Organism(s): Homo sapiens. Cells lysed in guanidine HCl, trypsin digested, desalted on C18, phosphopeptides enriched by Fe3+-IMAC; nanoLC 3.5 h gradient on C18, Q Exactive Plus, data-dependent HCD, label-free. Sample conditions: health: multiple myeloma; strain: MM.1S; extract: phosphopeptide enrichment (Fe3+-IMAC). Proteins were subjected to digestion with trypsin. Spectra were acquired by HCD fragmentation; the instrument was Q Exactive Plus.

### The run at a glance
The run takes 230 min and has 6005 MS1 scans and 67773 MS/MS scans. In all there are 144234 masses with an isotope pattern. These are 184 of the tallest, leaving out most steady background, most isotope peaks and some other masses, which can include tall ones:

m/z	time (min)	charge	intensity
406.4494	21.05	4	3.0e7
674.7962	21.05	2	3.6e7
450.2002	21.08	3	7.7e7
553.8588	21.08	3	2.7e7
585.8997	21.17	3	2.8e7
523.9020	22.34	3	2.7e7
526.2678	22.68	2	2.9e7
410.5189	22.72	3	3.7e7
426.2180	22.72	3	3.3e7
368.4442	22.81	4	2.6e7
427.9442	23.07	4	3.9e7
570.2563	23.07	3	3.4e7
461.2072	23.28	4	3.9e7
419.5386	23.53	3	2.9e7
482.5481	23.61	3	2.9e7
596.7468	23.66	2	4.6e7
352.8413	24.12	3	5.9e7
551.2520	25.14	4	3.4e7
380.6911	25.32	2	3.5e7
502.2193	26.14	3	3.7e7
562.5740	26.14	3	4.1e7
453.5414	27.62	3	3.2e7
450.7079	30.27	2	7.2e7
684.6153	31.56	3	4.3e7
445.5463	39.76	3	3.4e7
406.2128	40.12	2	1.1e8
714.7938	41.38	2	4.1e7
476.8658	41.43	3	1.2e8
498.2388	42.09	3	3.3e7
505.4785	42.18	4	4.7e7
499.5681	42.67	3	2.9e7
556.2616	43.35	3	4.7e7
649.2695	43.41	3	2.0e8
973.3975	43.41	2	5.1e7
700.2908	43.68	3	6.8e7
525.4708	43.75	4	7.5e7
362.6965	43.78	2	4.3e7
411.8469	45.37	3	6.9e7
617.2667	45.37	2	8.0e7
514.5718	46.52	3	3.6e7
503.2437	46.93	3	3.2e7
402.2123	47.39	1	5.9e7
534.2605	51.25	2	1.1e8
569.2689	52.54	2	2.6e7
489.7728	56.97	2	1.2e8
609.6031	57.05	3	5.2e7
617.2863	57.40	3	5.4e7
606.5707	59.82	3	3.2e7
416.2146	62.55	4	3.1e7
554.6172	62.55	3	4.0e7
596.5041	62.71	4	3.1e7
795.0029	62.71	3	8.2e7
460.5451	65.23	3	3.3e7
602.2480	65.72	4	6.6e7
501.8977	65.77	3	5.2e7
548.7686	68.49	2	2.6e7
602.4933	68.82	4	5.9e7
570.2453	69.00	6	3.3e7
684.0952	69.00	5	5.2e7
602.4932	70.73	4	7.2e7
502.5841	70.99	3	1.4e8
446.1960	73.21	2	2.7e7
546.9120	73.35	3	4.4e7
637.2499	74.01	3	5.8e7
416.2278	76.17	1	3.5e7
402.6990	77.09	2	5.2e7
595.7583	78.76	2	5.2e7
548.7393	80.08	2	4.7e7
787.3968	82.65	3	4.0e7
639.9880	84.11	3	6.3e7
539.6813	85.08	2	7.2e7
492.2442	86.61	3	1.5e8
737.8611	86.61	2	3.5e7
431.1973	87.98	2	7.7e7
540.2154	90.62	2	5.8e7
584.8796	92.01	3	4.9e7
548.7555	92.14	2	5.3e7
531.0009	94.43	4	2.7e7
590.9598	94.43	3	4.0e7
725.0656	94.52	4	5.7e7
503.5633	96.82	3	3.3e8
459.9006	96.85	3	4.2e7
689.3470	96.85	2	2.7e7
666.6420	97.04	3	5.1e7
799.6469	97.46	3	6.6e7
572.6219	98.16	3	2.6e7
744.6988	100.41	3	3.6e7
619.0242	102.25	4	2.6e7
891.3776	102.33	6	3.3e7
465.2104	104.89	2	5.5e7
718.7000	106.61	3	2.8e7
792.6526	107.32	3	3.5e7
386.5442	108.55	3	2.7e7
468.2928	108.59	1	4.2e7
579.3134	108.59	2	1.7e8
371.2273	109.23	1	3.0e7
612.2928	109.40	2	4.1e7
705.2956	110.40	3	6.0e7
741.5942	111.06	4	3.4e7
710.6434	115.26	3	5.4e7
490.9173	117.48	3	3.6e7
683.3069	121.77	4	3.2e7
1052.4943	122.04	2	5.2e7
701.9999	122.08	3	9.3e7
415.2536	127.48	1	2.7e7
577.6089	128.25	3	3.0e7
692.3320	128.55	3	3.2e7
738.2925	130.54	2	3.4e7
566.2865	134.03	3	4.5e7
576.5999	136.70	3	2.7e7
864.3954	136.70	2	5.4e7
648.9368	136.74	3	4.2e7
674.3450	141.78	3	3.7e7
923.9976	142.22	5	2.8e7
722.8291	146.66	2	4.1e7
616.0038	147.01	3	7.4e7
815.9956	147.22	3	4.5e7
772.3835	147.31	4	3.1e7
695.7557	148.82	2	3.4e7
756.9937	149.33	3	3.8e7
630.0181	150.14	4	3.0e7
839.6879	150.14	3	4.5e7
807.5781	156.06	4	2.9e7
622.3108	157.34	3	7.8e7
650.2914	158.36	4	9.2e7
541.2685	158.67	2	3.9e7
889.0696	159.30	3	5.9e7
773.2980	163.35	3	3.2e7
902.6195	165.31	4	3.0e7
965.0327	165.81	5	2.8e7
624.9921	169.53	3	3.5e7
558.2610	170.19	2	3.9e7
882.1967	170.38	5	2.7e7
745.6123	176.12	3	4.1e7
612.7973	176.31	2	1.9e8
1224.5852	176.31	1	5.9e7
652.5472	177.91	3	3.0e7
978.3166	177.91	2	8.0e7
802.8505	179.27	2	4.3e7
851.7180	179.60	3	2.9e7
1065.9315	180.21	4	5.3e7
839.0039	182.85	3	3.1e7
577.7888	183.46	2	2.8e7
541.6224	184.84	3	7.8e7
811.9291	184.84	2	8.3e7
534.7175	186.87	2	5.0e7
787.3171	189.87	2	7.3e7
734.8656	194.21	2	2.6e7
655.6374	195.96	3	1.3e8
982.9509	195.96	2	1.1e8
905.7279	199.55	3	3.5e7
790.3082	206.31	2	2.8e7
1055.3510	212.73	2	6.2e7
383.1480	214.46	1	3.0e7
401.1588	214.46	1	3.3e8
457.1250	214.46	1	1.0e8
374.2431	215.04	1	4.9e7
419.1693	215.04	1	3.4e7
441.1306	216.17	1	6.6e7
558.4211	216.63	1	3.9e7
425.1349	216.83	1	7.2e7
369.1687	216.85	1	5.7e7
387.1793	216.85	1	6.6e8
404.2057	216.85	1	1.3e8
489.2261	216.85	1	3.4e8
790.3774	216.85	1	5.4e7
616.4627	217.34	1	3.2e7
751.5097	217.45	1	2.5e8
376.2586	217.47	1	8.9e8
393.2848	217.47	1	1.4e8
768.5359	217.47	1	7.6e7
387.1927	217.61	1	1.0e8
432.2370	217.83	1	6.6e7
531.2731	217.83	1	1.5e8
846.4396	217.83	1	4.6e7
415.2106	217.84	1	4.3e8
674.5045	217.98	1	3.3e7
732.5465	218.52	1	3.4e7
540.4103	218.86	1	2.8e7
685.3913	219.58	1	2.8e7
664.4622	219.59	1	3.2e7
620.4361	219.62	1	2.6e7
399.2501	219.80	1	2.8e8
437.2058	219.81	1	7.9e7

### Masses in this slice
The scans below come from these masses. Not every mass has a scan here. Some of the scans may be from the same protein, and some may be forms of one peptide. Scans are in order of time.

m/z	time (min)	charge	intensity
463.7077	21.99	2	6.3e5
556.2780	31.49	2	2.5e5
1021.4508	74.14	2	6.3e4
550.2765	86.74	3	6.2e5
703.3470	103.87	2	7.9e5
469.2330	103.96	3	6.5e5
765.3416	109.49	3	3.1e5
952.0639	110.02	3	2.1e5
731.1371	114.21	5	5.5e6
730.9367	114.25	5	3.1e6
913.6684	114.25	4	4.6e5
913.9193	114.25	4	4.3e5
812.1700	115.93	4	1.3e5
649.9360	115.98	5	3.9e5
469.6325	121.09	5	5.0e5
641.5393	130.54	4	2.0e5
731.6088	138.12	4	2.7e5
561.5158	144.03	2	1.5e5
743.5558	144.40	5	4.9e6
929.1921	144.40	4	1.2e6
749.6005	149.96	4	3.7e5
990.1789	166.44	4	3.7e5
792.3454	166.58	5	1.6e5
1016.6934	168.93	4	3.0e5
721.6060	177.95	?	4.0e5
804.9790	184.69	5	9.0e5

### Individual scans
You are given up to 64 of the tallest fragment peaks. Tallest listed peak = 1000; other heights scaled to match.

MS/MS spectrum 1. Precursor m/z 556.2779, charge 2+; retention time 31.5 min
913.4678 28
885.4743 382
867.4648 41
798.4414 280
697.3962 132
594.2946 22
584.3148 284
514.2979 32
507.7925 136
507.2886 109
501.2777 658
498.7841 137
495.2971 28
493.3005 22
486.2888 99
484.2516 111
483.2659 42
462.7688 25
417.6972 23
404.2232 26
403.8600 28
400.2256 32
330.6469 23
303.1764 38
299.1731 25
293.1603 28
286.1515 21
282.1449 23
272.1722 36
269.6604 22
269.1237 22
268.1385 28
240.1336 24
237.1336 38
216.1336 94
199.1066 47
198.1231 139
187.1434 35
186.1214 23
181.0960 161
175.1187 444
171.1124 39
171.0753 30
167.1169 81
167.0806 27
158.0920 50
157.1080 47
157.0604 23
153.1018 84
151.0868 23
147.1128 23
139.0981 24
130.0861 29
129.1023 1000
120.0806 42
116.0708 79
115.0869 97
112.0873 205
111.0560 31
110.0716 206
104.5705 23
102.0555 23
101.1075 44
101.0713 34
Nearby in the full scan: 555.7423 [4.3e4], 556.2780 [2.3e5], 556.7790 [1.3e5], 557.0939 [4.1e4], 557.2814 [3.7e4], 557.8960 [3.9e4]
Ion assignments: 101.0713 (immonium Q), 101.1075 (a1), 112.0873 (immonium R-NH3), 157.1080 (y1-H2O), 158.0920 (y1-NH3), 175.1187 (y1), 198.1231 (b2-H2O), 199.1066 (b2-NH3), 216.1336 (b2), 286.1515 (y2-NH3), 299.1731 (b3-H2O), 303.1764 (y2), 404.2232 (y3), 483.2659 (y4-H2O), 484.2516 (y4-NH3), 501.2777 (y4), 507.2886 (parent-H3PO4^2), 507.7925 (parent-H3PO4^2 13C), 584.3148 (y5-H3PO4), 697.3962 (y6-H3PO4), 798.4414 (y7-H3PO4), 885.4743 (y8-H3PO4)
Best candidate: KSTLT(ph)PTQR
Reliability: confident, 99%
From: Nuclear receptor corepressor 1 (NCOR1, O75376)

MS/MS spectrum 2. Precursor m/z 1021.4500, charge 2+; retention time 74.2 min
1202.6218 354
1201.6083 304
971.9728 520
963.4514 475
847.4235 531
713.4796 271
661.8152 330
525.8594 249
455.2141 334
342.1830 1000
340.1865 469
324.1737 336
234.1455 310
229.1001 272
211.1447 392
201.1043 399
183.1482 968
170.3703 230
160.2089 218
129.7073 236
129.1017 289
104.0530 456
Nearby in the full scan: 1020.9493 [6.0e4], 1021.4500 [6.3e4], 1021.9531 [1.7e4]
Ion assignments: 104.0530 (immonium M), 129.1017 (y1-H2O), 183.1482 (PI-CO internal), 201.1043 (a2), 211.1447 (PI internal), 229.1001 (b2), 234.1455 (y2), 324.1737 (b3-H2O), 340.1865 (PIE internal), 342.1830 (b3), 455.2141 (PIED internal), 847.4235 (y8), 1201.6083 (y11), 1202.6218 (y11 13C)
Best candidate: MPIEDSS(ph)PEKGREEAASK selected as M+1
Reliability: possible, 50%
Alternatives: MPIEDS(ph)SPEKGREEAASK selected as M+1 [unlikely, 35%]; other [unlikely, 15%]
From: Nuclear receptor corepressor 1 (NCOR1, O75376)

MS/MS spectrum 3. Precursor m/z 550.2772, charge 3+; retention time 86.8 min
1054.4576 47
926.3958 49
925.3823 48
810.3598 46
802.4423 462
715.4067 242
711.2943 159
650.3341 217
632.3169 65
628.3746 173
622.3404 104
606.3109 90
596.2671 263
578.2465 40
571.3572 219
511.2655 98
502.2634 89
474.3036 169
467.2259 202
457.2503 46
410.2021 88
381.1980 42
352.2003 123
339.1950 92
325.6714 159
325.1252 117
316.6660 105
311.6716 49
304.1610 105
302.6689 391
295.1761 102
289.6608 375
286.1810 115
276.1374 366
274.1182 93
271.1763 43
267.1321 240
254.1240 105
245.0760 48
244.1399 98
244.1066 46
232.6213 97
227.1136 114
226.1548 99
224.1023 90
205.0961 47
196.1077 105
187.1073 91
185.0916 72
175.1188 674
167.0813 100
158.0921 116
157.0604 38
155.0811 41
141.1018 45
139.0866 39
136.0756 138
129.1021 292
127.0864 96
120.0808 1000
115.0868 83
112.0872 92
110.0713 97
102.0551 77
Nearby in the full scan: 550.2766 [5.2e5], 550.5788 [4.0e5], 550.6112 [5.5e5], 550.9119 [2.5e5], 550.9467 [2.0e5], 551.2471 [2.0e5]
Ion assignments: 110.0713 (immonium H), 112.0872 (immonium R-NH3), 158.0921 (y1-NH3), 175.1188 (y1), 227.1136 (b2-NH3), 232.6213 (b4-H3PO4^2), 244.1399 (b2), 271.1763 (y2-NH3), 276.1374 (b5-H3PO4^2), 286.1810 (y5^2), 325.1252 (b5^2), 325.6714 (b6-H3PO4^2), 381.1980 (b3), 474.3036 (y4), 571.3572 (y5), 628.3746 (y6), 632.3169 (b13-H3PO4^2), 650.3341 (b6-H3PO4), 715.4067 (y7), 802.4423 (y8)
Best candidate: SRHT(ph)SVVSSGPSVLR
Reliability: likely, 70%
Alternatives: SRHTS(ph)VVSSGPSVLR [unlikely, 30%]
From: Nuclear receptor corepressor 1 (NCOR1, O75376)

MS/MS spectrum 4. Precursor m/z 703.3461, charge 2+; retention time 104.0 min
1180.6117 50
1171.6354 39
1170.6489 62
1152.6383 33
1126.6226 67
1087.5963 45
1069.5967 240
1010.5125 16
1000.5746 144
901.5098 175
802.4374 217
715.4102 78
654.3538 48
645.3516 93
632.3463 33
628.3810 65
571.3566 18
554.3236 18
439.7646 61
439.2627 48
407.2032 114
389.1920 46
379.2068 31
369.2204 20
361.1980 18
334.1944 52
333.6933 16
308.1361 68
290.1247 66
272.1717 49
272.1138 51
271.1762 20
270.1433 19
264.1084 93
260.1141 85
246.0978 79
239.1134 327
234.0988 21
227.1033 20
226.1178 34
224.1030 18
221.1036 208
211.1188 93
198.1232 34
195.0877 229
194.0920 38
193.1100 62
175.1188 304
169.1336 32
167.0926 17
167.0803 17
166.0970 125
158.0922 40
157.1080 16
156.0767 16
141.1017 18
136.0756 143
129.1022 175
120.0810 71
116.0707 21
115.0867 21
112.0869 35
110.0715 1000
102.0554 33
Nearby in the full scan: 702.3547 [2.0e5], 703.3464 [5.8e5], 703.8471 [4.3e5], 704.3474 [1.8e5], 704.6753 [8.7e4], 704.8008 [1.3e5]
Ion assignments: 110.0715 (immonium H), 112.0869 (immonium R-NH3), 157.1080 (y1-H2O), 158.0922 (y1-NH3), 175.1188 (y1), 211.1188 (a2), 221.1036 (b2-H2O), 239.1134 (b2), 271.1762 (y2-NH3), 308.1361 (b3-H3PO4), 407.2032 (b4-H3PO4), 554.3236 (y5-NH3), 571.3566 (y5), 628.3810 (y6), 654.3538 (parent-H3PO4^2), 715.4102 (y7), 802.4374 (y8), 901.5098 (y9), 1000.5746 (y10), 1069.5967 (y11-H3PO4), 1170.6489 (y12-H3PO4)
Best candidate: HTS(ph)VVSSGPSVLR
Reliability: confident, 98%
From: Nuclear receptor corepressor 1 (NCOR1, O75376)

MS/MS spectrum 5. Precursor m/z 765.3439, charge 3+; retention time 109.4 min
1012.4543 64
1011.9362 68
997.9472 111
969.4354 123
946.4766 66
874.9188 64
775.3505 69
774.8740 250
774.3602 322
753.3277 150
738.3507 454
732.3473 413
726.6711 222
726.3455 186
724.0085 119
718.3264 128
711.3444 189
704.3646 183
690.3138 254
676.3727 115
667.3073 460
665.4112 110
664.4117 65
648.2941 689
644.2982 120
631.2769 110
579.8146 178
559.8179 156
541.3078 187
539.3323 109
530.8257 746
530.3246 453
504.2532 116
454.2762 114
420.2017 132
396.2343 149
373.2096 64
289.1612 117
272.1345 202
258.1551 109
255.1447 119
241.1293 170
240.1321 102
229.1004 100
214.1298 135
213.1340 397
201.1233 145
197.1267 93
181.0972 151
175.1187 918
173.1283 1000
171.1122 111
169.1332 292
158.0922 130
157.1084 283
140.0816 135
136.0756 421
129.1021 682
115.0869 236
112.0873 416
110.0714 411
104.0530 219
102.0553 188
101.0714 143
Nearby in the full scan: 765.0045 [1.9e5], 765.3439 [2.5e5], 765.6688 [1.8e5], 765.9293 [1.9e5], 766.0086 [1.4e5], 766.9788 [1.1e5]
Ion assignments: 101.0714 (immonium Q), 104.0530 (immonium M), 112.0873 (immonium R-NH3), 136.0756 (immonium Y), 157.1084 (y1-H2O), 158.0922 (y1-NH3), 175.1187 (y1), 241.1293 (b2-NH3), 258.1551 (b2), 272.1345 (y2-NH3), 289.1612 (y2), 420.2017 (y3), 454.2762 (b4), 541.3078 (b5), 648.2941 (y5), 676.3727 (a6), 704.3646 (b6), 711.3444 (b12^2), 732.3473 (parent-H3PO4^3), 946.4766 (b8), 969.4354 (y17-H3PO4^2)
Best candidate: RTPVSYQNTMSRGS(ph)PMMNR selected as M+1
Reliability: probable, 90%
From: Nuclear receptor corepressor 1 (NCOR1, O75376)

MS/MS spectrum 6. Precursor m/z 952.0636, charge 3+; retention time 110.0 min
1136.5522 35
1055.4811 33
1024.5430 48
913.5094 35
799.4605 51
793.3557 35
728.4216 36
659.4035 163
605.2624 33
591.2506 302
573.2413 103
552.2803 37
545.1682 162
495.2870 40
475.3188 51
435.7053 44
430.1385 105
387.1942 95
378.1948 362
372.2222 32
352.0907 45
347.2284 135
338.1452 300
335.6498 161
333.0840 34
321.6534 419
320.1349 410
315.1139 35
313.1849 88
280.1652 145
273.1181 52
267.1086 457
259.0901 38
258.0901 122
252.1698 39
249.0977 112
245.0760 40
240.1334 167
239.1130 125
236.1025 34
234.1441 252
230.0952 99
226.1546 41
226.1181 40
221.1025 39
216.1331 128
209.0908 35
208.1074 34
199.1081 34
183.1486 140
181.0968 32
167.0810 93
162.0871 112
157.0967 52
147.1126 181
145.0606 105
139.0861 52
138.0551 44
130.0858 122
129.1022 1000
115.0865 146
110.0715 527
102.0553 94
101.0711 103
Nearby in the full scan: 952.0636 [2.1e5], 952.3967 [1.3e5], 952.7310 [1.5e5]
Ion assignments: 101.0711 (immonium Q), 102.0553 (immonium E), 110.0715 (immonium H), 129.1022 (y1-H2O), 130.0858 (y1-NH3), 145.0606 (SG internal), 147.1126 (y1), 216.1331 (y2-H2O), 226.1181 (QP internal), 230.0952 (PC(cam)-CO internal), 234.1441 (y2), 239.1130 (a2), 249.0977 (b2-H2O), 258.0901 (PC(cam) internal), 267.1086 (b2), 273.1181 (SGQ internal), 313.1849 (PSK internal), 315.1139 (PC(cam)G internal), 320.1349 (b3-H2O), 333.0840 (C(cam)GD internal), 338.1452 (b3), 347.2284 (y3), 352.0907 (PSS(ph) internal), 430.1385 (PC(cam)GD internal), 475.3188 (y4), 545.1682 (PC(cam)GDD internal), 591.2506 (b6-H3PO4), 659.4035 (y6), 728.4216 (y7-H3PO4), 799.4605 (y8-H3PO4), 913.5094 (y9-H3PO4)
Best candidate: HEAPSS(ph)PISGQPC(cam)GDDQNAS(ph)PSKLSK
Reliability: likely, 65%
Alternatives: HEAPS(ph)SPISGQPC(cam)GDDQNAS(ph)PSKLSK [unlikely, 15%]; HEAPSSPIS(ph)GQPC(cam)GDDQNAS(ph)PSKLSK [unlikely, 10%]
From: Nuclear receptor corepressor 1 (NCOR1, O75376)

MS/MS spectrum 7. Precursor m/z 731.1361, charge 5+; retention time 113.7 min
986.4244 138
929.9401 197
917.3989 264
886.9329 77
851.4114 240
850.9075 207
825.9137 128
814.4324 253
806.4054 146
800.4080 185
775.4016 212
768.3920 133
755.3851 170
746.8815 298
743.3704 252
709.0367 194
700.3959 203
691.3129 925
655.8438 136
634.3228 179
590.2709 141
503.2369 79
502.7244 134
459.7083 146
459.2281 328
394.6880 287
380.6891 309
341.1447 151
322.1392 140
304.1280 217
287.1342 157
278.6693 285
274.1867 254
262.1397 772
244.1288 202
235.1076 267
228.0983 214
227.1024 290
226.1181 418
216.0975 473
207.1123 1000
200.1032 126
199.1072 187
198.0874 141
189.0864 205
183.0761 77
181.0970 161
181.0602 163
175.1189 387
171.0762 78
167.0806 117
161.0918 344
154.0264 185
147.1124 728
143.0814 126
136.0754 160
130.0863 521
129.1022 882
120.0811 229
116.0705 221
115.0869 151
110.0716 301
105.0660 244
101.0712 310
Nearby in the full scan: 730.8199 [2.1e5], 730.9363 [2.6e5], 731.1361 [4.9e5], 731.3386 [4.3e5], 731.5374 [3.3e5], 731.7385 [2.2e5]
Ion assignments: 101.0712 (immonium Q), 110.0716 (immonium H), 129.1022 (y1-H2O), 130.0863 (y1-NH3), 136.0754 (immonium Y), 147.1124 (y1), 161.0918 (a2), 171.0762 (b2-H2O), 189.0864 (b2), 244.1288 (y2-H2O), 262.1397 (y2), 287.1342 (SQA internal), 341.1447 (PEN internal), 394.6880 (b7-H3PO4^2), 459.2281 (b4), 502.7244 (b9-H3PO4^2), 691.3129 (b6-H3PO4), 814.4324 (y7), 917.3989 (b8-H3PO4)
Best candidate: TSNRYS(ph)PESQAQSVHHQRPGSRVS(ph)PENLVDK selected as M+1
Reliability: possible, 50%
Alternatives: TSNRYS(ph)PESQAQS(ph)VHHQRPGSRVSPENLVDK selected as M+1 [unlikely, 15%]; TSNRYS(ph)PESQAQSVHHQRPGS(ph)RVSPENLVDK selected as M+1 [unlikely, 10%]; TSNRYS(ph)PES(ph)QAQSVHHQRPGSRVSPENLVDK selected as M+1 [unlikely, 5%]; other [unlikely, 20%]
From: Nuclear receptor corepressor 1 (NCOR1, O75376)

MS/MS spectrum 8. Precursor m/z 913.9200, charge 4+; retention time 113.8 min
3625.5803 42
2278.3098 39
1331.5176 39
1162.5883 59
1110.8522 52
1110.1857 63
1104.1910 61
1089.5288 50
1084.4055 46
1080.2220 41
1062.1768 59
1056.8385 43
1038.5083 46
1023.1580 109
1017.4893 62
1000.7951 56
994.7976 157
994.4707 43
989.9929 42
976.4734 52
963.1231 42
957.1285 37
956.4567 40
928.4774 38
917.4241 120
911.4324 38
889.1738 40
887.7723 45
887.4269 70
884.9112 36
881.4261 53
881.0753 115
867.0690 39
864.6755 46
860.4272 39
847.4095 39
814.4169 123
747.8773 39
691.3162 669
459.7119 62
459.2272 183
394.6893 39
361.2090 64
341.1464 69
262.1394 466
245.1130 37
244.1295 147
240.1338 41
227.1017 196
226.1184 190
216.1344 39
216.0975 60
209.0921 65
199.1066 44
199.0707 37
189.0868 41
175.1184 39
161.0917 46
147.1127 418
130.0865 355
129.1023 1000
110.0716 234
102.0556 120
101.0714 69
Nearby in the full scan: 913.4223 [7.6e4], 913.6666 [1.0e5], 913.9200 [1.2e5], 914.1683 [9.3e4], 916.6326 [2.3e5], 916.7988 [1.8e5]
Ion assignments: 101.0714 (immonium Q), 102.0556 (immonium E), 110.0716 (immonium H), 129.1023 (y1-H2O), 130.0865 (y1-NH3), 147.1127 (y1), 161.0917 (a2), 189.0868 (b2), 199.1066 (PE-CO internal), 209.0921 (PE-H2O internal), 216.0975 (SQ internal), 227.1017 (PE internal), 244.1295 (y2-H2O), 245.1130 (y2-NH3), 262.1394 (y2), 341.1464 (PEN internal), 361.2090 (y3), 394.6893 (b7-H3PO4^2), 459.2272 (b4), 691.3162 (b6-H3PO4), 814.4169 (y7), 881.4261 (y15^2), 917.4241 (b8-H3PO4), 1038.5083 (b18-H3PO4^2), 1084.4055 (b9-H2O)
Best candidate: TSNRYS(ph)PESQAQSVHHQRPGSRVS(ph)PENLVDK selected as M+2
Reliability: likely, 70%
Alternatives: TSNRYS(ph)PESQAQSVHHQRPGS(ph)RVSPENLVDK selected as M+2 [unlikely, 10%]; TSNRYS(ph)PES(ph)QAQSVHHQRPGSRVSPENLVDK selected as M+2 [unlikely, 10%]; other [unlikely, 10%]
From: Nuclear receptor corepressor 1 (NCOR1, O75376)

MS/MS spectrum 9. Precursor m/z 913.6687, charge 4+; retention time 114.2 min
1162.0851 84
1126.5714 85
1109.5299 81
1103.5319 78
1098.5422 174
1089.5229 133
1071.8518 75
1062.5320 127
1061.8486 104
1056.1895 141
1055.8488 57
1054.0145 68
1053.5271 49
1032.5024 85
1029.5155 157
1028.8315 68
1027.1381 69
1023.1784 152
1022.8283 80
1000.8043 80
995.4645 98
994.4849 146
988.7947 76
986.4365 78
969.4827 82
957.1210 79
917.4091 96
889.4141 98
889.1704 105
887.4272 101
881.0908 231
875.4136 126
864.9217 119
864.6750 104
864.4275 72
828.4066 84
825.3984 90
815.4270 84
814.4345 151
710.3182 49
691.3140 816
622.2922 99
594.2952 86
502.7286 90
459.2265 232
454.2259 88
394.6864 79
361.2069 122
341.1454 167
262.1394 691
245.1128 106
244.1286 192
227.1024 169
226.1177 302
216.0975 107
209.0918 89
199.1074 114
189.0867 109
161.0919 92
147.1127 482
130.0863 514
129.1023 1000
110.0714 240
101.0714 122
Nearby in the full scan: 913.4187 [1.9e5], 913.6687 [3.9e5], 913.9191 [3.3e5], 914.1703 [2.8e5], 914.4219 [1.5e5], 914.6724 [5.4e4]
Ion assignments: 101.0714 (immonium Q), 110.0714 (immonium H), 129.1023 (y1-H2O), 130.0863 (y1-NH3), 147.1127 (y1), 161.0919 (a2), 189.0867 (b2), 199.1074 (PE-CO internal), 209.0918 (PE-H2O internal), 216.0975 (SQ internal), 227.1024 (PE internal), 244.1286 (y2-H2O), 245.1128 (y2-NH3), 262.1394 (y2), 341.1454 (PEN internal), 361.2069 (y3), 394.6864 (b7-H3PO4^2), 454.2259 (PENL internal), 459.2265 (b4), 502.7286 (b9-H3PO4^2), 594.2952 (a5), 622.2922 (b5), 691.3140 (b6-H3PO4), 814.4345 (y7), 917.4091 (b8-H3PO4), 1126.5714 (y20-H3PO4^2)
Best candidate: TSNRYS(ph)PESQAQSVHHQRPGSRVS(ph)PENLVDK selected as M+1
Reliability: possible, 55%
Alternatives: TSNRYS(ph)PESQAQS(ph)VHHQRPGSRVSPENLVDK selected as M+1 [unlikely, 15%]; TSNRYS(ph)PESQAQSVHHQRPGS(ph)RVSPENLVDK selected as M+1 [unlikely, 10%]; TSNRYS(ph)PES(ph)QAQSVHHQRPGSRVSPENLVDK selected as M+1 [unlikely, 5%]
From: Nuclear receptor corepressor 1 (NCOR1, O75376)

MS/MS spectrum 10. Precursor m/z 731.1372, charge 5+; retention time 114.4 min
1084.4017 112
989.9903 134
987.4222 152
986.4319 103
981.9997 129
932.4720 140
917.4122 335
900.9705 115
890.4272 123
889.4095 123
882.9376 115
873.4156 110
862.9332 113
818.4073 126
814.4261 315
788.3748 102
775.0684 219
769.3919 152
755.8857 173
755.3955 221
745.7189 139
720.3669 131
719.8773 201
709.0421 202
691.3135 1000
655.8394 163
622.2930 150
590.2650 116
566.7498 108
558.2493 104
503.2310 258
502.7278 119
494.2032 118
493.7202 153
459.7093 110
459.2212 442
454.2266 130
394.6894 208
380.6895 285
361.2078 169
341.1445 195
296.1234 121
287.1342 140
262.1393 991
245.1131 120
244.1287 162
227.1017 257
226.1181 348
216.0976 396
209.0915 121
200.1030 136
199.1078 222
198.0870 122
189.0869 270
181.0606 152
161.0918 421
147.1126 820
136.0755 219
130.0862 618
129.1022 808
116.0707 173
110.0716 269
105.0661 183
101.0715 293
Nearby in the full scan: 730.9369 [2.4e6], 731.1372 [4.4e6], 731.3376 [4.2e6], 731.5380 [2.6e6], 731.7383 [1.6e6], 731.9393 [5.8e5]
Ion assignments: 101.0715 (immonium Q), 110.0716 (immonium H), 129.1022 (y1-H2O), 130.0862 (y1-NH3), 136.0755 (immonium Y), 147.1126 (y1), 161.0918 (a2), 189.0869 (b2), 198.0870 (SQ-H2O internal), 199.1078 (PE-CO internal), 200.1030 (QA internal), 209.0915 (PE-H2O internal), 216.0976 (SQ internal), 227.1017 (PE internal), 244.1287 (y2-H2O), 245.1131 (y2-NH3), 262.1393 (y2), 287.1342 (SQA internal), 341.1445 (PEN internal), 361.2078 (y3), 394.6894 (b7-H3PO4^2), 454.2266 (PENL internal), 502.7278 (b9-H3PO4^2), 503.2310 (b9-H3PO4^2 13C), 566.7498 (b10-H3PO4^2), 622.2930 (b5), 691.3135 (b6-H3PO4), 788.3748 (b7-H3PO4), 814.4261 (y7), 900.9705 (y16-H3PO4^2), 917.4122 (b8-H3PO4), 1084.4017 (b9-H2O)
Best candidate: TSNRYS(ph)PESQAQSVHHQRPGSRVS(ph)PENLVDK selected as M+1
Reliability: likely, 65%
Alternatives: TSNRYS(ph)PESQAQSVHHQRPGS(ph)RVSPENLVDK selected as M+1 [unlikely, 15%]; other [unlikely, 20%]
From: Nuclear receptor corepressor 1 (NCOR1, O75376), if the peptide is right

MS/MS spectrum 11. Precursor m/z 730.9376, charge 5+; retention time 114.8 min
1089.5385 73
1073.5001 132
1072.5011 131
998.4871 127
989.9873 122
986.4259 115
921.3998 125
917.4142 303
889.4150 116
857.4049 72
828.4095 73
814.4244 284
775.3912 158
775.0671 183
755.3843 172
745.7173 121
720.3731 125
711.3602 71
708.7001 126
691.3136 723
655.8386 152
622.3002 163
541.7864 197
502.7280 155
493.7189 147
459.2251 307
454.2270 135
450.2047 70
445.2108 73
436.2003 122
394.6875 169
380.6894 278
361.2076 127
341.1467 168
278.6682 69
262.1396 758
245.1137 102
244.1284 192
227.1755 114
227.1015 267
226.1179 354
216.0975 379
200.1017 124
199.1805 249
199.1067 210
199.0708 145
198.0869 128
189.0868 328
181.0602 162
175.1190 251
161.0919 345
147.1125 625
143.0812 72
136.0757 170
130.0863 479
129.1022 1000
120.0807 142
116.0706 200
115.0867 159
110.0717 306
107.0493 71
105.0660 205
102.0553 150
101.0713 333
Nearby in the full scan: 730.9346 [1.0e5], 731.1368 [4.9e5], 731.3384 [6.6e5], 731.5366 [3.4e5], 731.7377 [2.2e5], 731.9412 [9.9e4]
Ion assignments: 101.0713 (immonium Q), 102.0553 (immonium E), 110.0717 (immonium H), 129.1022 (y1-H2O), 130.0863 (y1-NH3), 136.0757 (immonium Y), 147.1125 (y1), 161.0919 (a2), 189.0868 (b2), 198.0869 (SQ-H2O internal), 199.1067 (PE-CO internal), 200.1017 (QA internal), 216.0975 (SQ internal), 227.1015 (PE internal), 244.1284 (y2-H2O), 245.1137 (y2-NH3), 262.1396 (y2), 341.1467 (PEN internal), 361.2076 (y3), 394.6875 (b7-H3PO4^2), 454.2270 (PENL internal), 459.2251 (b4), 502.7280 (b9-H3PO4^2), 691.3136 (b6-H3PO4), 814.4244 (y7), 917.4142 (b8-H3PO4)
Best candidate: TSNRYS(ph)PESQAQSVHHQRPGSRVS(ph)PENLVDK
Reliability: possible, 50%
Alternatives: TSNRYS(ph)PESQAQS(ph)VHHQRPGSRVSPENLVDK [unlikely, 15%]; TSNRYS(ph)PESQAQSVHHQRPGS(ph)RVSPENLVDK [unlikely, 10%]; TSNRYS(ph)PES(ph)QAQSVHHQRPGSRVSPENLVDK [unlikely, 10%]; other [unlikely, 15%]
From: Nuclear receptor corepressor 1 (NCOR1, O75376)

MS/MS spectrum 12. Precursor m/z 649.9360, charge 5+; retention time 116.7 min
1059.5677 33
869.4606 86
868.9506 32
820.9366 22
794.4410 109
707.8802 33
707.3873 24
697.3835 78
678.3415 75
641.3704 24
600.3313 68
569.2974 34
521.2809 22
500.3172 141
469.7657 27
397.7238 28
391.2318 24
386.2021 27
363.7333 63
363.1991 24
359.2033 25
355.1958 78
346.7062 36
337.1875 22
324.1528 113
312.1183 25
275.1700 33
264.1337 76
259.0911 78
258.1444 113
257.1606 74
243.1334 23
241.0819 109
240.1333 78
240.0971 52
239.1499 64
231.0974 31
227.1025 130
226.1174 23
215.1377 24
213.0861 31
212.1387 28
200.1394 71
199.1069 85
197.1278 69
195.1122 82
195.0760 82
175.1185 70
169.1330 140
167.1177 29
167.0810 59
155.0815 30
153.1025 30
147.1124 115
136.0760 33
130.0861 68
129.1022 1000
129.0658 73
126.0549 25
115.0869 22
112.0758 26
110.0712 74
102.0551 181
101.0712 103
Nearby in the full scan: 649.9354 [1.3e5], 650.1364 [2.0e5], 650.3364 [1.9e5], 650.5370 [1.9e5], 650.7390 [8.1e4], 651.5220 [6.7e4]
Ion assignments: 101.0712 (immonium Q), 102.0551 (immonium E), 129.1022 (b2^2), 130.0861 (y1-NH3), 147.1124 (y1), 257.1606 (b4^2), 258.1444 (y2-NH3), 275.1700 (y2), 324.1528 (PPE internal), 337.1875 (PEK-H2O internal), 355.1958 (PEK internal), 386.2021 (y3-H2O), 391.2318 (PPPV internal), 397.7238 (y7^2), 600.3313 (y5), 641.3704 (b5), 678.3415 (PPEPEK internal), 697.3835 (y6), 707.3873 (y13-H3PO4^2), 794.4410 (y7), 868.9506 (y16-H3PO4^2), 1059.5677 (y10-H3PO4)
Best candidate: KKQQQLEEEAAKPPEPEKPVS(ph)PPPVEQK
Reliability: probable, 90%
From: Nuclear receptor corepressor 1 (NCOR1, O75376)

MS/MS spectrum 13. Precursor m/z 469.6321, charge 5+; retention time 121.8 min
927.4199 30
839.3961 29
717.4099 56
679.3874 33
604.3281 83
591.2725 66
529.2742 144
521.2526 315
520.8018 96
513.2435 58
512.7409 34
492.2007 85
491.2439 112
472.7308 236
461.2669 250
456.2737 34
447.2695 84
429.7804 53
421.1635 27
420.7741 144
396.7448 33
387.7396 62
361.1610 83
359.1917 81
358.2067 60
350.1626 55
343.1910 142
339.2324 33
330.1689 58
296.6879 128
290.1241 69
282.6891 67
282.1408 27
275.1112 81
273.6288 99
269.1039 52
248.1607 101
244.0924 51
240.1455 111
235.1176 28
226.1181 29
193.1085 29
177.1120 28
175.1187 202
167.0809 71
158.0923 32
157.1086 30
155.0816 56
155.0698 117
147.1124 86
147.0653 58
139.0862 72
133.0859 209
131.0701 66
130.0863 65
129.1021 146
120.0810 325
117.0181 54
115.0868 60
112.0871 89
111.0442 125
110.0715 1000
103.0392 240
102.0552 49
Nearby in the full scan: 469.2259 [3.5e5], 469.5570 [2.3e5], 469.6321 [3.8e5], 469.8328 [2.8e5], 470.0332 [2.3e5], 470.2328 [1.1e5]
Ion assignments: 102.0552 (immonium E), 110.0715 (immonium H), 112.0871 (immonium R-NH3), 120.0810 (immonium F), 155.0816 (PG internal), 157.1086 (b2^2), 158.0923 (y1-NH3), 175.1187 (y1), 226.1181 (PQ internal), 235.1176 (HP internal), 240.1455 (b4-H3PO4^2), 296.6879 (b5-H3PO4^2), 330.1689 (LSE internal), 343.1910 (y5^2), 396.7448 (b7-H3PO4^2), 461.2669 (b8-H3PO4^2), 472.7308 (y8^2), 512.7409 (y9-NH3^2), 513.2435 (PGSDR internal), 521.2526 (y9^2), 529.2742 (y4), 927.4199 (y8-NH3)
Best candidate: RRPS(ph)LLSEFHPGSDRPQER
Reliability: probable, 95%
From: Nuclear receptor corepressor 1 (NCOR1, O75376)

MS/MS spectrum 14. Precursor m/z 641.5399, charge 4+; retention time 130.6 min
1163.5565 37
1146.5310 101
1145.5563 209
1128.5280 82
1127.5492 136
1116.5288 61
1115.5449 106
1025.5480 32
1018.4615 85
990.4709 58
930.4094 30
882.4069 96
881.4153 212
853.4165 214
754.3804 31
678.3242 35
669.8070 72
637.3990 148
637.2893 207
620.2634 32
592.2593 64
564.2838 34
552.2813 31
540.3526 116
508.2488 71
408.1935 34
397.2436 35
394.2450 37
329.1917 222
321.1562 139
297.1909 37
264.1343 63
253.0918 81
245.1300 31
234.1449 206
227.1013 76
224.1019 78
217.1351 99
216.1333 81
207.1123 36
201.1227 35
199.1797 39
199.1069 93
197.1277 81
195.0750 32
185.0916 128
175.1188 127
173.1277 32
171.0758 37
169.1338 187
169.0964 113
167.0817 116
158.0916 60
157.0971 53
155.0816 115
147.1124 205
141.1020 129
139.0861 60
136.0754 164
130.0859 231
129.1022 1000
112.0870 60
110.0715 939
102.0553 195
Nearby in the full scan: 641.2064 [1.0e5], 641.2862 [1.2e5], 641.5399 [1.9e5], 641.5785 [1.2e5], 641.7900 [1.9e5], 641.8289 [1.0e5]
Ion assignments: 102.0553 (immonium E), 110.0715 (immonium H), 112.0870 (immonium R-NH3), 129.1022 (y1-H2O), 130.0859 (y1-NH3), 136.0754 (immonium Y), 147.1124 (y1), 216.1333 (y2-H2O), 234.1449 (y2), 408.1935 (y7^2), 508.2488 (b4), 620.2634 (b5-NH3), 637.2893 (b5), 669.8070 (b12-H3PO4^2), 678.3242 (y6), 853.4165 (a7), 881.4153 (b7), 930.4094 (y8), 990.4709 (a8), 1018.4615 (b8), 1115.5449 (b9)
Best candidate: RTSYEPFHPGPS(ph)PVDHDSLESK selected as M+1
Reliability: confident, 99%
From: Nuclear receptor corepressor 1 (NCOR1, O75376)

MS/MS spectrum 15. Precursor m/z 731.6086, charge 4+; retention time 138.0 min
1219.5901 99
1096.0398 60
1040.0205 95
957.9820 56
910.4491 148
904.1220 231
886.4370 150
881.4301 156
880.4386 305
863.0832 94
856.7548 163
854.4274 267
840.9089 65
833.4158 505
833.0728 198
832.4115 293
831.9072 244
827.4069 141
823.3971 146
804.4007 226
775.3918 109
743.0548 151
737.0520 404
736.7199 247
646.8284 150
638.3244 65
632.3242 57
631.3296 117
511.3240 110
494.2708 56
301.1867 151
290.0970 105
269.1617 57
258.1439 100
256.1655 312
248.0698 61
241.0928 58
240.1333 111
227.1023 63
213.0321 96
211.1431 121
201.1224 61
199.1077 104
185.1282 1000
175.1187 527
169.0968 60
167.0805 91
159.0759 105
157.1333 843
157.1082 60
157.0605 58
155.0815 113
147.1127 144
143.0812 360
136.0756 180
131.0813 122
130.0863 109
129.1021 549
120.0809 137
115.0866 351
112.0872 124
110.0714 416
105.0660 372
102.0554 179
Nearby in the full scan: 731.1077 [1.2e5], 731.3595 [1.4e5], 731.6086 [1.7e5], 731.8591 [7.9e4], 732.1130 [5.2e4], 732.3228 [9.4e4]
Ion assignments: 102.0554 (immonium E), 110.0714 (immonium H), 112.0872 (immonium R-NH3), 136.0756 (immonium Y), 157.1082 (y1-H2O), 157.1333 (a2), 175.1187 (y1), 185.1282 (b2), 256.1655 (b3), 290.0970 (SSD internal), 494.2708 (y4), 631.3296 (y5), 646.8284 (y12-H3PO4^2), 831.9072 (y16-H3PO4^2), 832.4115 (y16-H3PO4^2 13C), 854.4274 (y8-H3PO4)
Best candidate: IAAASSDLYLRPGSEQPGRPGS(ph)HGYVR selected as M+2
Reliability: likely, 80%
Alternatives: other [unlikely, 20%]
From: Nuclear receptor corepressor 1 (NCOR1, O75376), if the peptide is right

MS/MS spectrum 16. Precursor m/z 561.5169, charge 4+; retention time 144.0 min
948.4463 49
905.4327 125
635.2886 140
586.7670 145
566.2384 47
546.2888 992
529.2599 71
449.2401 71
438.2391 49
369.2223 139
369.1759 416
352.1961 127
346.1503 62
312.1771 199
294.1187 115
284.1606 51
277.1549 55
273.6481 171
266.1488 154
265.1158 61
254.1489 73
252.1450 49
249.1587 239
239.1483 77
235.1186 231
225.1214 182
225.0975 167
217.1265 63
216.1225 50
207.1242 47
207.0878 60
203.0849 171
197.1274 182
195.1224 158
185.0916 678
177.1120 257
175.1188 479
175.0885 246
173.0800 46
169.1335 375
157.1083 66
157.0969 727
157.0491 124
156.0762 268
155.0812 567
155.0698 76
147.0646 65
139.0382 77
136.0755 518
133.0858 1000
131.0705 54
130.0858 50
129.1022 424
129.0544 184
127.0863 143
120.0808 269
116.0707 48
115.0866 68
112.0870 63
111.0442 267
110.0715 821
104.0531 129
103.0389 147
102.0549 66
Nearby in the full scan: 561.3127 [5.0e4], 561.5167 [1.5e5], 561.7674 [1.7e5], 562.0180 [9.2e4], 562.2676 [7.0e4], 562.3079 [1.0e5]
Ion assignments: 110.0715 (immonium H), 112.0870 (immonium R-NH3), 120.0808 (immonium F), 157.0969 (a2), 157.1083 (y1-H2O), 175.1188 (y1), 185.0916 (b2), 225.1214 (y3^2), 254.1489 (VPG internal), 266.1488 (b3-H2O), 273.6481 (y4^2), 284.1606 (b3), 312.1771 (y2), 369.1759 (PGVD internal), 438.2391 (b5), 449.2401 (y3), 529.2599 (y4-NH3), 546.2888 (y4), 905.4327 (y7)
Best candidate: SPVPGVDPVVSHS(ph)PFDPHHR
Reliability: possible, 55%
Alternatives: SPVPGVDPVVS(ph)HSPFDPHHR [unlikely, 35%]
From: Nuclear receptor corepressor 1 (NCOR1, O75376)

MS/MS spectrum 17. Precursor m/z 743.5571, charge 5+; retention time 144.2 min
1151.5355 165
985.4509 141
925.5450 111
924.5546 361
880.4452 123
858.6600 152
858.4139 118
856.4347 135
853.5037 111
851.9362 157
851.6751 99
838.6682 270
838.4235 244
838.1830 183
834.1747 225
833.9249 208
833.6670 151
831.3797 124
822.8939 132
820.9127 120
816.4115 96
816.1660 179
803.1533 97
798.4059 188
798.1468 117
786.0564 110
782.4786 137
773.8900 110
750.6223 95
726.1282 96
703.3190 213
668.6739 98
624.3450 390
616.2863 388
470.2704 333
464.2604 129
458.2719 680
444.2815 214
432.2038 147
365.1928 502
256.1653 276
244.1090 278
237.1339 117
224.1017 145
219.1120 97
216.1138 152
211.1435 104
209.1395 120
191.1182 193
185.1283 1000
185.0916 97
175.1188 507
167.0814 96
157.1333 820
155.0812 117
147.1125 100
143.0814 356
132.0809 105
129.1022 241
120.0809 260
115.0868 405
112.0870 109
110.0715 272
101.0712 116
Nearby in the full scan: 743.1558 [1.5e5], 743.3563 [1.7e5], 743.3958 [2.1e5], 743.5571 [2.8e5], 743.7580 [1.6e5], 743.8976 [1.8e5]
Ion assignments: 101.0712 (immonium Q), 110.0715 (immonium H), 112.0870 (immonium R-NH3), 157.1333 (a2), 175.1188 (y1), 185.1283 (b2), 256.1653 (b3), 458.2719 (y4), 624.3450 (y6-H3PO4)
Best candidate: IAAASSDLYLRPGSEQPGRPGSHGYVRS(ph)PS(ph)PSVR selected as M+2
Reliability: unlikely, 35%
Alternatives: IAAASSDLYLRPGSEQPGRPGS(ph)HGYVRSPS(ph)PSVR selected as M+2 [unlikely, 10%]; other [possible, 55%]
From: Nuclear receptor corepressor 1 (NCOR1, O75376), if the peptide is right

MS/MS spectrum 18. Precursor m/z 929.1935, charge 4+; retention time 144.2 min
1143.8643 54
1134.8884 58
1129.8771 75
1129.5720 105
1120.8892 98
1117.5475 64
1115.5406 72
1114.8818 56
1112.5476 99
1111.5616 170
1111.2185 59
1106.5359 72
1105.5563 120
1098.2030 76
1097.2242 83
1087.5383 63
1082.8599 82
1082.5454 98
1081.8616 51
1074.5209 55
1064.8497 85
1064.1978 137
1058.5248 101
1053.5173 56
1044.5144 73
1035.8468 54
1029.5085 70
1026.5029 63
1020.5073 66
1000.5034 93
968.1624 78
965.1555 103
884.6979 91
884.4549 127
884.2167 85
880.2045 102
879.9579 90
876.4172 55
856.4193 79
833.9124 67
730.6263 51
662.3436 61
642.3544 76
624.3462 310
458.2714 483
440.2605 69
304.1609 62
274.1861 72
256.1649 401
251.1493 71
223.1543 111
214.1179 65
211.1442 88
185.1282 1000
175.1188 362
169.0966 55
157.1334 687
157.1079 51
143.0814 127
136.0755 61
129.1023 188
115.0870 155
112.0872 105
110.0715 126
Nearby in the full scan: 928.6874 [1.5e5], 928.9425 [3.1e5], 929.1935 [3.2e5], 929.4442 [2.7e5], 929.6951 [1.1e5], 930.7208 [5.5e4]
Ion assignments: 110.0715 (immonium H), 112.0872 (immonium R-NH3), 115.0870 (AA-CO internal), 136.0755 (immonium Y), 143.0814 (AA internal), 157.1079 (y1-H2O), 157.1334 (a2), 175.1188 (y1), 185.1282 (b2), 214.1179 (AAA internal), 256.1649 (b3), 274.1861 (y2), 440.2605 (y4-H2O), 458.2714 (y4), 624.3462 (y6-H2O), 642.3544 (y6), 662.3436 (y12-H3PO4^2), 876.4172 (y24^3), 1044.5144 (y28^3), 1106.5359 (y20-H2O^2), 1115.5406 (y20^2)
Best candidate: IAAASS(ph)DLYLRPGSEQPGRPGSHGYVRS(ph)PSPSVR selected as M+2
Reliability: unlikely, 10%
Alternatives: IAAASS(ph)DLYLRPGSEQPGRPGSHGYVRSPS(ph)PSVR selected as M+2 [unlikely, 10%]; IAAASSDLYLRPGSEQPGRPGSHGYVRS(ph)PS(ph)PSVR selected as M+2 [unlikely, 10%]; IAAAS(ph)SDLYLRPGSEQPGRPGSHGYVRS(ph)PSPSVR selected as M+2 [unlikely, 10%]; other [possible, 60%]
From: Nuclear receptor corepressor 1 (NCOR1, O75376), if the peptide is right

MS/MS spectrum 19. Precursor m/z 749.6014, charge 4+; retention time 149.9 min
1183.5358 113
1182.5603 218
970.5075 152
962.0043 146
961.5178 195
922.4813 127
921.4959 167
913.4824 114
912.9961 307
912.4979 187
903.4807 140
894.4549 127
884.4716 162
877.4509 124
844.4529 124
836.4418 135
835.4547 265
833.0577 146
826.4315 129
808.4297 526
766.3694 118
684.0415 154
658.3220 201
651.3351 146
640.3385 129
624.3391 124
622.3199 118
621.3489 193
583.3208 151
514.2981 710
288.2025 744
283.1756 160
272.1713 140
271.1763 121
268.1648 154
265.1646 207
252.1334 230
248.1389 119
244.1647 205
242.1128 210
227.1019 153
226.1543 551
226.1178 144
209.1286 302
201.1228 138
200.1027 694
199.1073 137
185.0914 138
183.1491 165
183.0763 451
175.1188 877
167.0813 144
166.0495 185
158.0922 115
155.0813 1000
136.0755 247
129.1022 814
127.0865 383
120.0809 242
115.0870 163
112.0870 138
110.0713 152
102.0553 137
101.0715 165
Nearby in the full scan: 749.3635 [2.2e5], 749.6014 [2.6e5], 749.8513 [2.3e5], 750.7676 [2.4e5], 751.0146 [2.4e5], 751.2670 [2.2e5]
Ion assignments: 101.0715 (immonium Q), 112.0870 (immonium R-NH3), 136.0755 (immonium Y), 158.0922 (y1-NH3), 175.1188 (y1), 183.0763 (b2-NH3), 200.1027 (b2), 877.4509 (y15^2), 1182.5603 (y10)
Best candidate: AQLS(ph)PGIYDDTSARRTPVSYQNTMSR selected as M+1
Reliability: possible, 40%
Alternatives: AQLSPGIY(ph)DDTSARRTPVSYQNTMSR selected as M+1 [unlikely, 15%]; other [possible, 45%]
From: Nuclear receptor corepressor 1 (NCOR1, O75376), if the peptide is right

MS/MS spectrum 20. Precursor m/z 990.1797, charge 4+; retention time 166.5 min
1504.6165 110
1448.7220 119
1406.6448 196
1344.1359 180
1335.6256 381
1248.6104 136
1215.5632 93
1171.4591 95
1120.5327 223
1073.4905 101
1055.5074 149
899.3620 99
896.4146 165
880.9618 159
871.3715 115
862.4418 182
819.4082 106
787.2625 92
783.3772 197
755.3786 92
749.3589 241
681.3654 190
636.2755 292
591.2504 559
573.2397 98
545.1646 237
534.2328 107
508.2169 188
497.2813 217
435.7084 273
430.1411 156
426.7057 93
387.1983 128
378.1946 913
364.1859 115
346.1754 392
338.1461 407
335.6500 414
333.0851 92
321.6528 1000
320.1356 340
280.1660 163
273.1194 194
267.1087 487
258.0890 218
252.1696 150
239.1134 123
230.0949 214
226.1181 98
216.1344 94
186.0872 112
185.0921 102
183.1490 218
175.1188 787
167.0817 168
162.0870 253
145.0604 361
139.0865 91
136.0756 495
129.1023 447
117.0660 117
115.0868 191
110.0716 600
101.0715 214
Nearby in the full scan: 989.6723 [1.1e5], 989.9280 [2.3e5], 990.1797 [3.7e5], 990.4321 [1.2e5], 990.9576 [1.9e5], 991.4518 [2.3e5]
Ion assignments: 101.0715 (immonium Q), 110.0716 (immonium H), 175.1188 (y1), 239.1134 (a2), 267.1087 (b2), 273.1194 (y2-NH3), 320.1356 (b3-H2O), 333.0851 (C(cam)GD internal), 338.1461 (b3), 430.1411 (PC(cam)GD internal), 508.2169 (y4), 545.1646 (PC(cam)GDD internal), 591.2504 (b6-H3PO4), 636.2755 (y5), 749.3589 (y6), 862.4418 (y7), 871.3715 (a8), 880.9618 (y15^2), 899.3620 (b8), 1073.4905 (b11-H3PO4), 1120.5327 (y9), 1171.4591 (b11), 1215.5632 (y22-H3PO4^2), 1248.6104 (y10), 1344.1359 (y24-H3PO4^2), 1448.7220 (y12)
Best candidate: HEAPSS(ph)PISGQPC(cam)GDDQNAS(ph)PSKLSKEELIQSMDR selected as M+2
Reliability: likely, 65%
Alternatives: HEAPS(ph)SPISGQPC(cam)GDDQNAS(ph)PSKLSKEELIQSMDR selected as M+2 [unlikely, 15%]; other [unlikely, 20%]
From: Nuclear receptor corepressor 1 (NCOR1, O75376)

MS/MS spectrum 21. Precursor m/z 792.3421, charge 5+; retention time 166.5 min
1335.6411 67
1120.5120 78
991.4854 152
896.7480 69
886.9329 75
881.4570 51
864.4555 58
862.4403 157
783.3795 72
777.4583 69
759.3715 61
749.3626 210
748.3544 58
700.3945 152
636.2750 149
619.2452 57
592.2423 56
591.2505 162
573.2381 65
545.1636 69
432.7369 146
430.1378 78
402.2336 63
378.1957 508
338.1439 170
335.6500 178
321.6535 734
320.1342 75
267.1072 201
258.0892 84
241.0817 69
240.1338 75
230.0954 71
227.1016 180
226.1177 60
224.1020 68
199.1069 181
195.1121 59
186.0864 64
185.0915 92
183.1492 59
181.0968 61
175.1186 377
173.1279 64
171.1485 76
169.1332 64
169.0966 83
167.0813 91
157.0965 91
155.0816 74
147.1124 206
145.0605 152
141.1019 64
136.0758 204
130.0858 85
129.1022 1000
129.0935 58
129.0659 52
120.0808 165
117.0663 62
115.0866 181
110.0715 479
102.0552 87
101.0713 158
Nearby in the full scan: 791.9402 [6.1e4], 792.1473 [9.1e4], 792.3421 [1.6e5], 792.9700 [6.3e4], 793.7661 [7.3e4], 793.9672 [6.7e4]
Ion assignments: 101.0713 (immonium Q), 102.0552 (immonium E), 110.0715 (immonium H), 175.1186 (y1), 267.1072 (b2), 320.1342 (b3-H2O), 338.1439 (b3), 430.1378 (PC(cam)GD internal), 545.1636 (PC(cam)GDD internal), 591.2505 (b6-H3PO4), 619.2452 (y5-NH3), 636.2750 (y5), 749.3626 (y6), 862.4403 (y7), 991.4854 (y8), 1120.5120 (y9), 1335.6411 (y11)
Best candidate: HEAPSS(ph)PISGQPC(cam)GDDQNAS(ph)PSKLSKEELIQSMDR selected as M+2
Reliability: unlikely, 35%
Alternatives: HEAPSS(ph)PIS(ph)GQPC(cam)GDDQNASPSKLSKEELIQSMDR selected as M+2 [unlikely, 15%]; HEAPS(ph)SPISGQPC(cam)GDDQNAS(ph)PSKLSKEELIQSMDR selected as M+2 [unlikely, 10%]; HEAPSS(ph)PISGQPC(cam)GDDQNASPS(ph)KLSKEELIQSMDR selected as M+2 [unlikely, 5%]; other [unlikely, 35%]
From: Nuclear receptor corepressor 1 (NCOR1, O75376), if the peptide is right

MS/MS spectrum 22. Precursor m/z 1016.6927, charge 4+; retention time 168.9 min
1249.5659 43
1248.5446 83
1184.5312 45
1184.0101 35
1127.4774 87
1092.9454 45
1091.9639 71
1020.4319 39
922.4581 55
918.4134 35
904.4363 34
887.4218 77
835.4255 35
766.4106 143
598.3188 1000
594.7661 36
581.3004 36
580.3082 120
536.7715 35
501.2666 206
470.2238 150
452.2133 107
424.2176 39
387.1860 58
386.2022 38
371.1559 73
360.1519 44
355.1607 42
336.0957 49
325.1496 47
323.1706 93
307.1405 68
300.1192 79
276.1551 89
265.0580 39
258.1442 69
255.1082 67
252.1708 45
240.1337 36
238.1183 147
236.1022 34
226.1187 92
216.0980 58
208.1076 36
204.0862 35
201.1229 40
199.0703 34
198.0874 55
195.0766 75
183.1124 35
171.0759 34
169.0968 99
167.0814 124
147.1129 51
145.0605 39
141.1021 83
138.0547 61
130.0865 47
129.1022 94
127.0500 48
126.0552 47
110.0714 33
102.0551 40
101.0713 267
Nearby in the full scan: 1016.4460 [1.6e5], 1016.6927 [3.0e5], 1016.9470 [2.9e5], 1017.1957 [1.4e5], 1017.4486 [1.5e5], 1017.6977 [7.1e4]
Ion assignments: 101.0713 (immonium Q), 102.0551 (immonium E), 110.0714 (immonium H), 127.0500 (b2-H2O), 129.1022 (y1-H2O), 130.0865 (y1-NH3), 141.1021 (PA-CO internal), 145.0605 (b2), 147.1129 (y1), 169.0968 (PA internal), 183.1124 (SL-H2O internal), 198.0874 (SQ-H2O internal), 201.1229 (SL internal), 216.0980 (SQ internal), 226.1187 (PQ internal), 255.1082 (b3-H2O), 258.1442 (y2-H2O), 265.0580 (S(ph)P internal), 276.1551 (y2), 300.1192 (PSD internal), 323.1706 (PPQ internal), 336.0957 (S(ph)PA internal), 355.1607 (PQE internal), 360.1519 (b4), 371.1559 (PSDA internal), 386.2022 (y3-H2O), 387.1860 (y3-NH3), 452.2133 (PPQE internal), 501.2666 (y4), 580.3082 (y5-H2O), 581.3004 (y5-NH3), 594.7661 (y11^2), 598.3188 (y5), 766.4106 (y7), 835.4255 (y8-H3PO4), 922.4581 (y9-H3PO4), 1020.4319 (y9), 1091.9639 (b21^2), 1127.4774 (b22^2), 1184.0101 (b23^2), 1248.5446 (b24^2)
Best candidate: GSQSSDSSSSLSSHRYETPSDAIEVIS(ph)PASS(ph)PAPPQEK selected as M+1
Reliability: likely, 80%
Alternatives: GSQSSDSSSSLSSHRYETPSDAIEVIS(ph)PAS(ph)SPAPPQEK selected as M+1 [unlikely, 10%]
From: Nuclear receptor corepressor 1 (NCOR1, O75376)

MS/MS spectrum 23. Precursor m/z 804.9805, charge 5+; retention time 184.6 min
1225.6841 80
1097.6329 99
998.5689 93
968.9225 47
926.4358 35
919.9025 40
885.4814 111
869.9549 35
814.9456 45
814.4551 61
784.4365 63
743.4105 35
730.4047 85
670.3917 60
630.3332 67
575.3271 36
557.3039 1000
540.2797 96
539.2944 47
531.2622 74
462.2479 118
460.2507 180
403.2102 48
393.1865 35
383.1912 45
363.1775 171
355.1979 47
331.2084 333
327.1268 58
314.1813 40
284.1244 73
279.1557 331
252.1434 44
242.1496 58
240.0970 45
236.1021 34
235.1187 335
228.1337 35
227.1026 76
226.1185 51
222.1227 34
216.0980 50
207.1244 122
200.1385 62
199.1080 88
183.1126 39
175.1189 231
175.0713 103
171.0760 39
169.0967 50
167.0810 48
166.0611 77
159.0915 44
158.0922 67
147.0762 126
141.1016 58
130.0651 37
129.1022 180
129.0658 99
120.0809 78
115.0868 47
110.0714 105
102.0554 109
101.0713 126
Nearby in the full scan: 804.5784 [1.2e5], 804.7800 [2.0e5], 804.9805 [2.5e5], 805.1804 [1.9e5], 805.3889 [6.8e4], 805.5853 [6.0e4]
Ion assignments: 101.0713 (immonium Q), 102.0554 (immonium E), 110.0714 (immonium H), 141.1016 (PA-CO internal), 147.0762 (a2), 158.0922 (y1-NH3), 159.0915 (immonium W), 169.0967 (PA internal), 175.0713 (b2), 175.1189 (y1), 199.1080 (PE-CO internal), 200.1385 (QV-CO internal), 207.1244 (PH-CO internal), 216.0980 (TN internal), 226.1185 (QP internal), 227.1026 (PE internal), 228.1337 (QV internal), 235.1187 (PH internal), 242.1496 (LQ internal), 279.1557 (y5^2), 284.1244 (PEG internal), 314.1813 (y3-NH3), 331.2084 (y3), 363.1775 (PHQ internal), 383.1912 (PEGV internal), 403.2102 (PAPH internal), 460.2507 (y4), 462.2479 (PHQV internal), 539.2944 (y5-H2O), 540.2797 (y5-NH3), 557.3039 (y5), 575.3271 (PHQVI internal), 630.3332 (PAPHQV internal), 670.3917 (y6), 730.4047 (y13^2), 784.4365 (y7), 814.4551 (y15^2), 885.4814 (y8), 998.5689 (y9), 1097.6329 (y10), 1225.6841 (y11)
Best candidate: SSTS(ph)PC(cam)GTSKS(ph)PNREWEVLQPAPHQVITNLPEGVR selected as M+2
Reliability: possible, 45%
Alternatives: SSTS(ph)PC(cam)GTS(ph)KSPNREWEVLQPAPHQVITNLPEGVR selected as M+2 [unlikely, 10%]; SSTSPC(cam)GTS(ph)KS(ph)PNREWEVLQPAPHQVITNLPEGVR selected as M+2 [unlikely, 5%]; SST(ph)SPC(cam)GTSKS(ph)PNREWEVLQPAPHQVITNLPEGVR selected as M+2 [unlikely, 5%]; other [unlikely, 35%]
From: Nuclear receptor corepressor 1 (NCOR1, O75376), if the peptide is right

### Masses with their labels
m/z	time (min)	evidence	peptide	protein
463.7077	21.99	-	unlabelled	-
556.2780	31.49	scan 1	KSTLT(ph)PTQR	NCOR1
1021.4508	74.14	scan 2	MPIEDSS(ph)PEKGREEAASK selected as M+1 (site uncertain)	NCOR1
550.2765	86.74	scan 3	SRHT(ph)SVVSSGPSVLR (site uncertain)	NCOR1
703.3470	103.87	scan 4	HTS(ph)VVSSGPSVLR	NCOR1
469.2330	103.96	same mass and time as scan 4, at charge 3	HTS(ph)VVSSGPSVLR	NCOR1
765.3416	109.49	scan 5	RTPVSYQNTMSRGS(ph)PMMNR selected as M+1	NCOR1
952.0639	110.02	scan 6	HEAPSS(ph)PISGQPC(cam)GDDQNAS(ph)PSKLSK (site uncertain)	NCOR1
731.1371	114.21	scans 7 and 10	TSNRYS(ph)PESQAQSVHHQRPGSRVS(ph)PENLVDK selected as M+1 (uncertain)	NCOR1, if the peptide is right
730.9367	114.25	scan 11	TSNRYS(ph)PESQAQSVHHQRPGSRVS(ph)PENLVDK (site uncertain)	NCOR1
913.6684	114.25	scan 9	TSNRYS(ph)PESQAQSVHHQRPGSRVS(ph)PENLVDK selected as M+1 (site uncertain)	NCOR1
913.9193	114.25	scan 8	TSNRYS(ph)PESQAQSVHHQRPGSRVS(ph)PENLVDK selected as M+2 (site uncertain)	NCOR1
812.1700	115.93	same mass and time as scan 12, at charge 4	KKQQQLEEEAAKPPEPEKPVS(ph)PPPVEQK	NCOR1
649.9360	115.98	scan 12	KKQQQLEEEAAKPPEPEKPVS(ph)PPPVEQK	NCOR1
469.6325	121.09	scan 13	RRPS(ph)LLSEFHPGSDRPQER	NCOR1
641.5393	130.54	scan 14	RTSYEPFHPGPS(ph)PVDHDSLESK selected as M+1	NCOR1
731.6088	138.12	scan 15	IAAASSDLYLRPGSEQPGRPGS(ph)HGYVR selected as M+2 (uncertain)	NCOR1, if the peptide is right
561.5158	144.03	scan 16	SPVPGVDPVVSHS(ph)PFDPHHR (site uncertain)	NCOR1
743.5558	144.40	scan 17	IAAASSDLYLRPGSEQPGRPGSHGYVRS(ph)PS(ph)PSVR selected as M+2 (only a guess)	NCOR1, if the peptide is right
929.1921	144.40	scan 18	IAAASS(ph)DLYLRPGSEQPGRPGSHGYVRS(ph)PSPSVR selected as M+2 (only a guess)	NCOR1, if the peptide is right
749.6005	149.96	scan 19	AQLS(ph)PGIYDDTSARRTPVSYQNTMSR selected as M+1 (only a guess)	NCOR1, if the peptide is right
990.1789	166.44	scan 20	HEAPSS(ph)PISGQPC(cam)GDDQNAS(ph)PSKLSKEELIQSMDR selected as M+2 (site uncertain)	NCOR1
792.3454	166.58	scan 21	HEAPSS(ph)PISGQPC(cam)GDDQNAS(ph)PSKLSKEELIQSMDR selected as M+2 (only a guess)	NCOR1, if the peptide is right
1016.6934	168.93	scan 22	GSQSSDSSSSLSSHRYETPSDAIEVIS(ph)PASS(ph)PAPPQEK selected as M+1 (site uncertain)	NCOR1
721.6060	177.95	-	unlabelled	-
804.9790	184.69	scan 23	SSTS(ph)PC(cam)GTSKS(ph)PNREWEVLQPAPHQVITNLPEGVR selected as M+2 (only a guess)	NCOR1, if the peptide is right

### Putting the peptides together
- Scans 1, 2, 3, 4, 5, 6, 7, 8, 9, 11, 12, 13, 14, 16, 20 and 22: 13 peptides of Nuclear receptor corepressor 1 (NCOR1, O75376). These scans cover residues 67-107, 153-187, 204-231, 1190-1207, 1446-1460, 1483-1501, 1518-1526, 1533-1552, 1951-1988 and 2097-2127 of its 2440 residues. Scans 10, 15, 17, 18, 19, 21 and 23 may belong here too.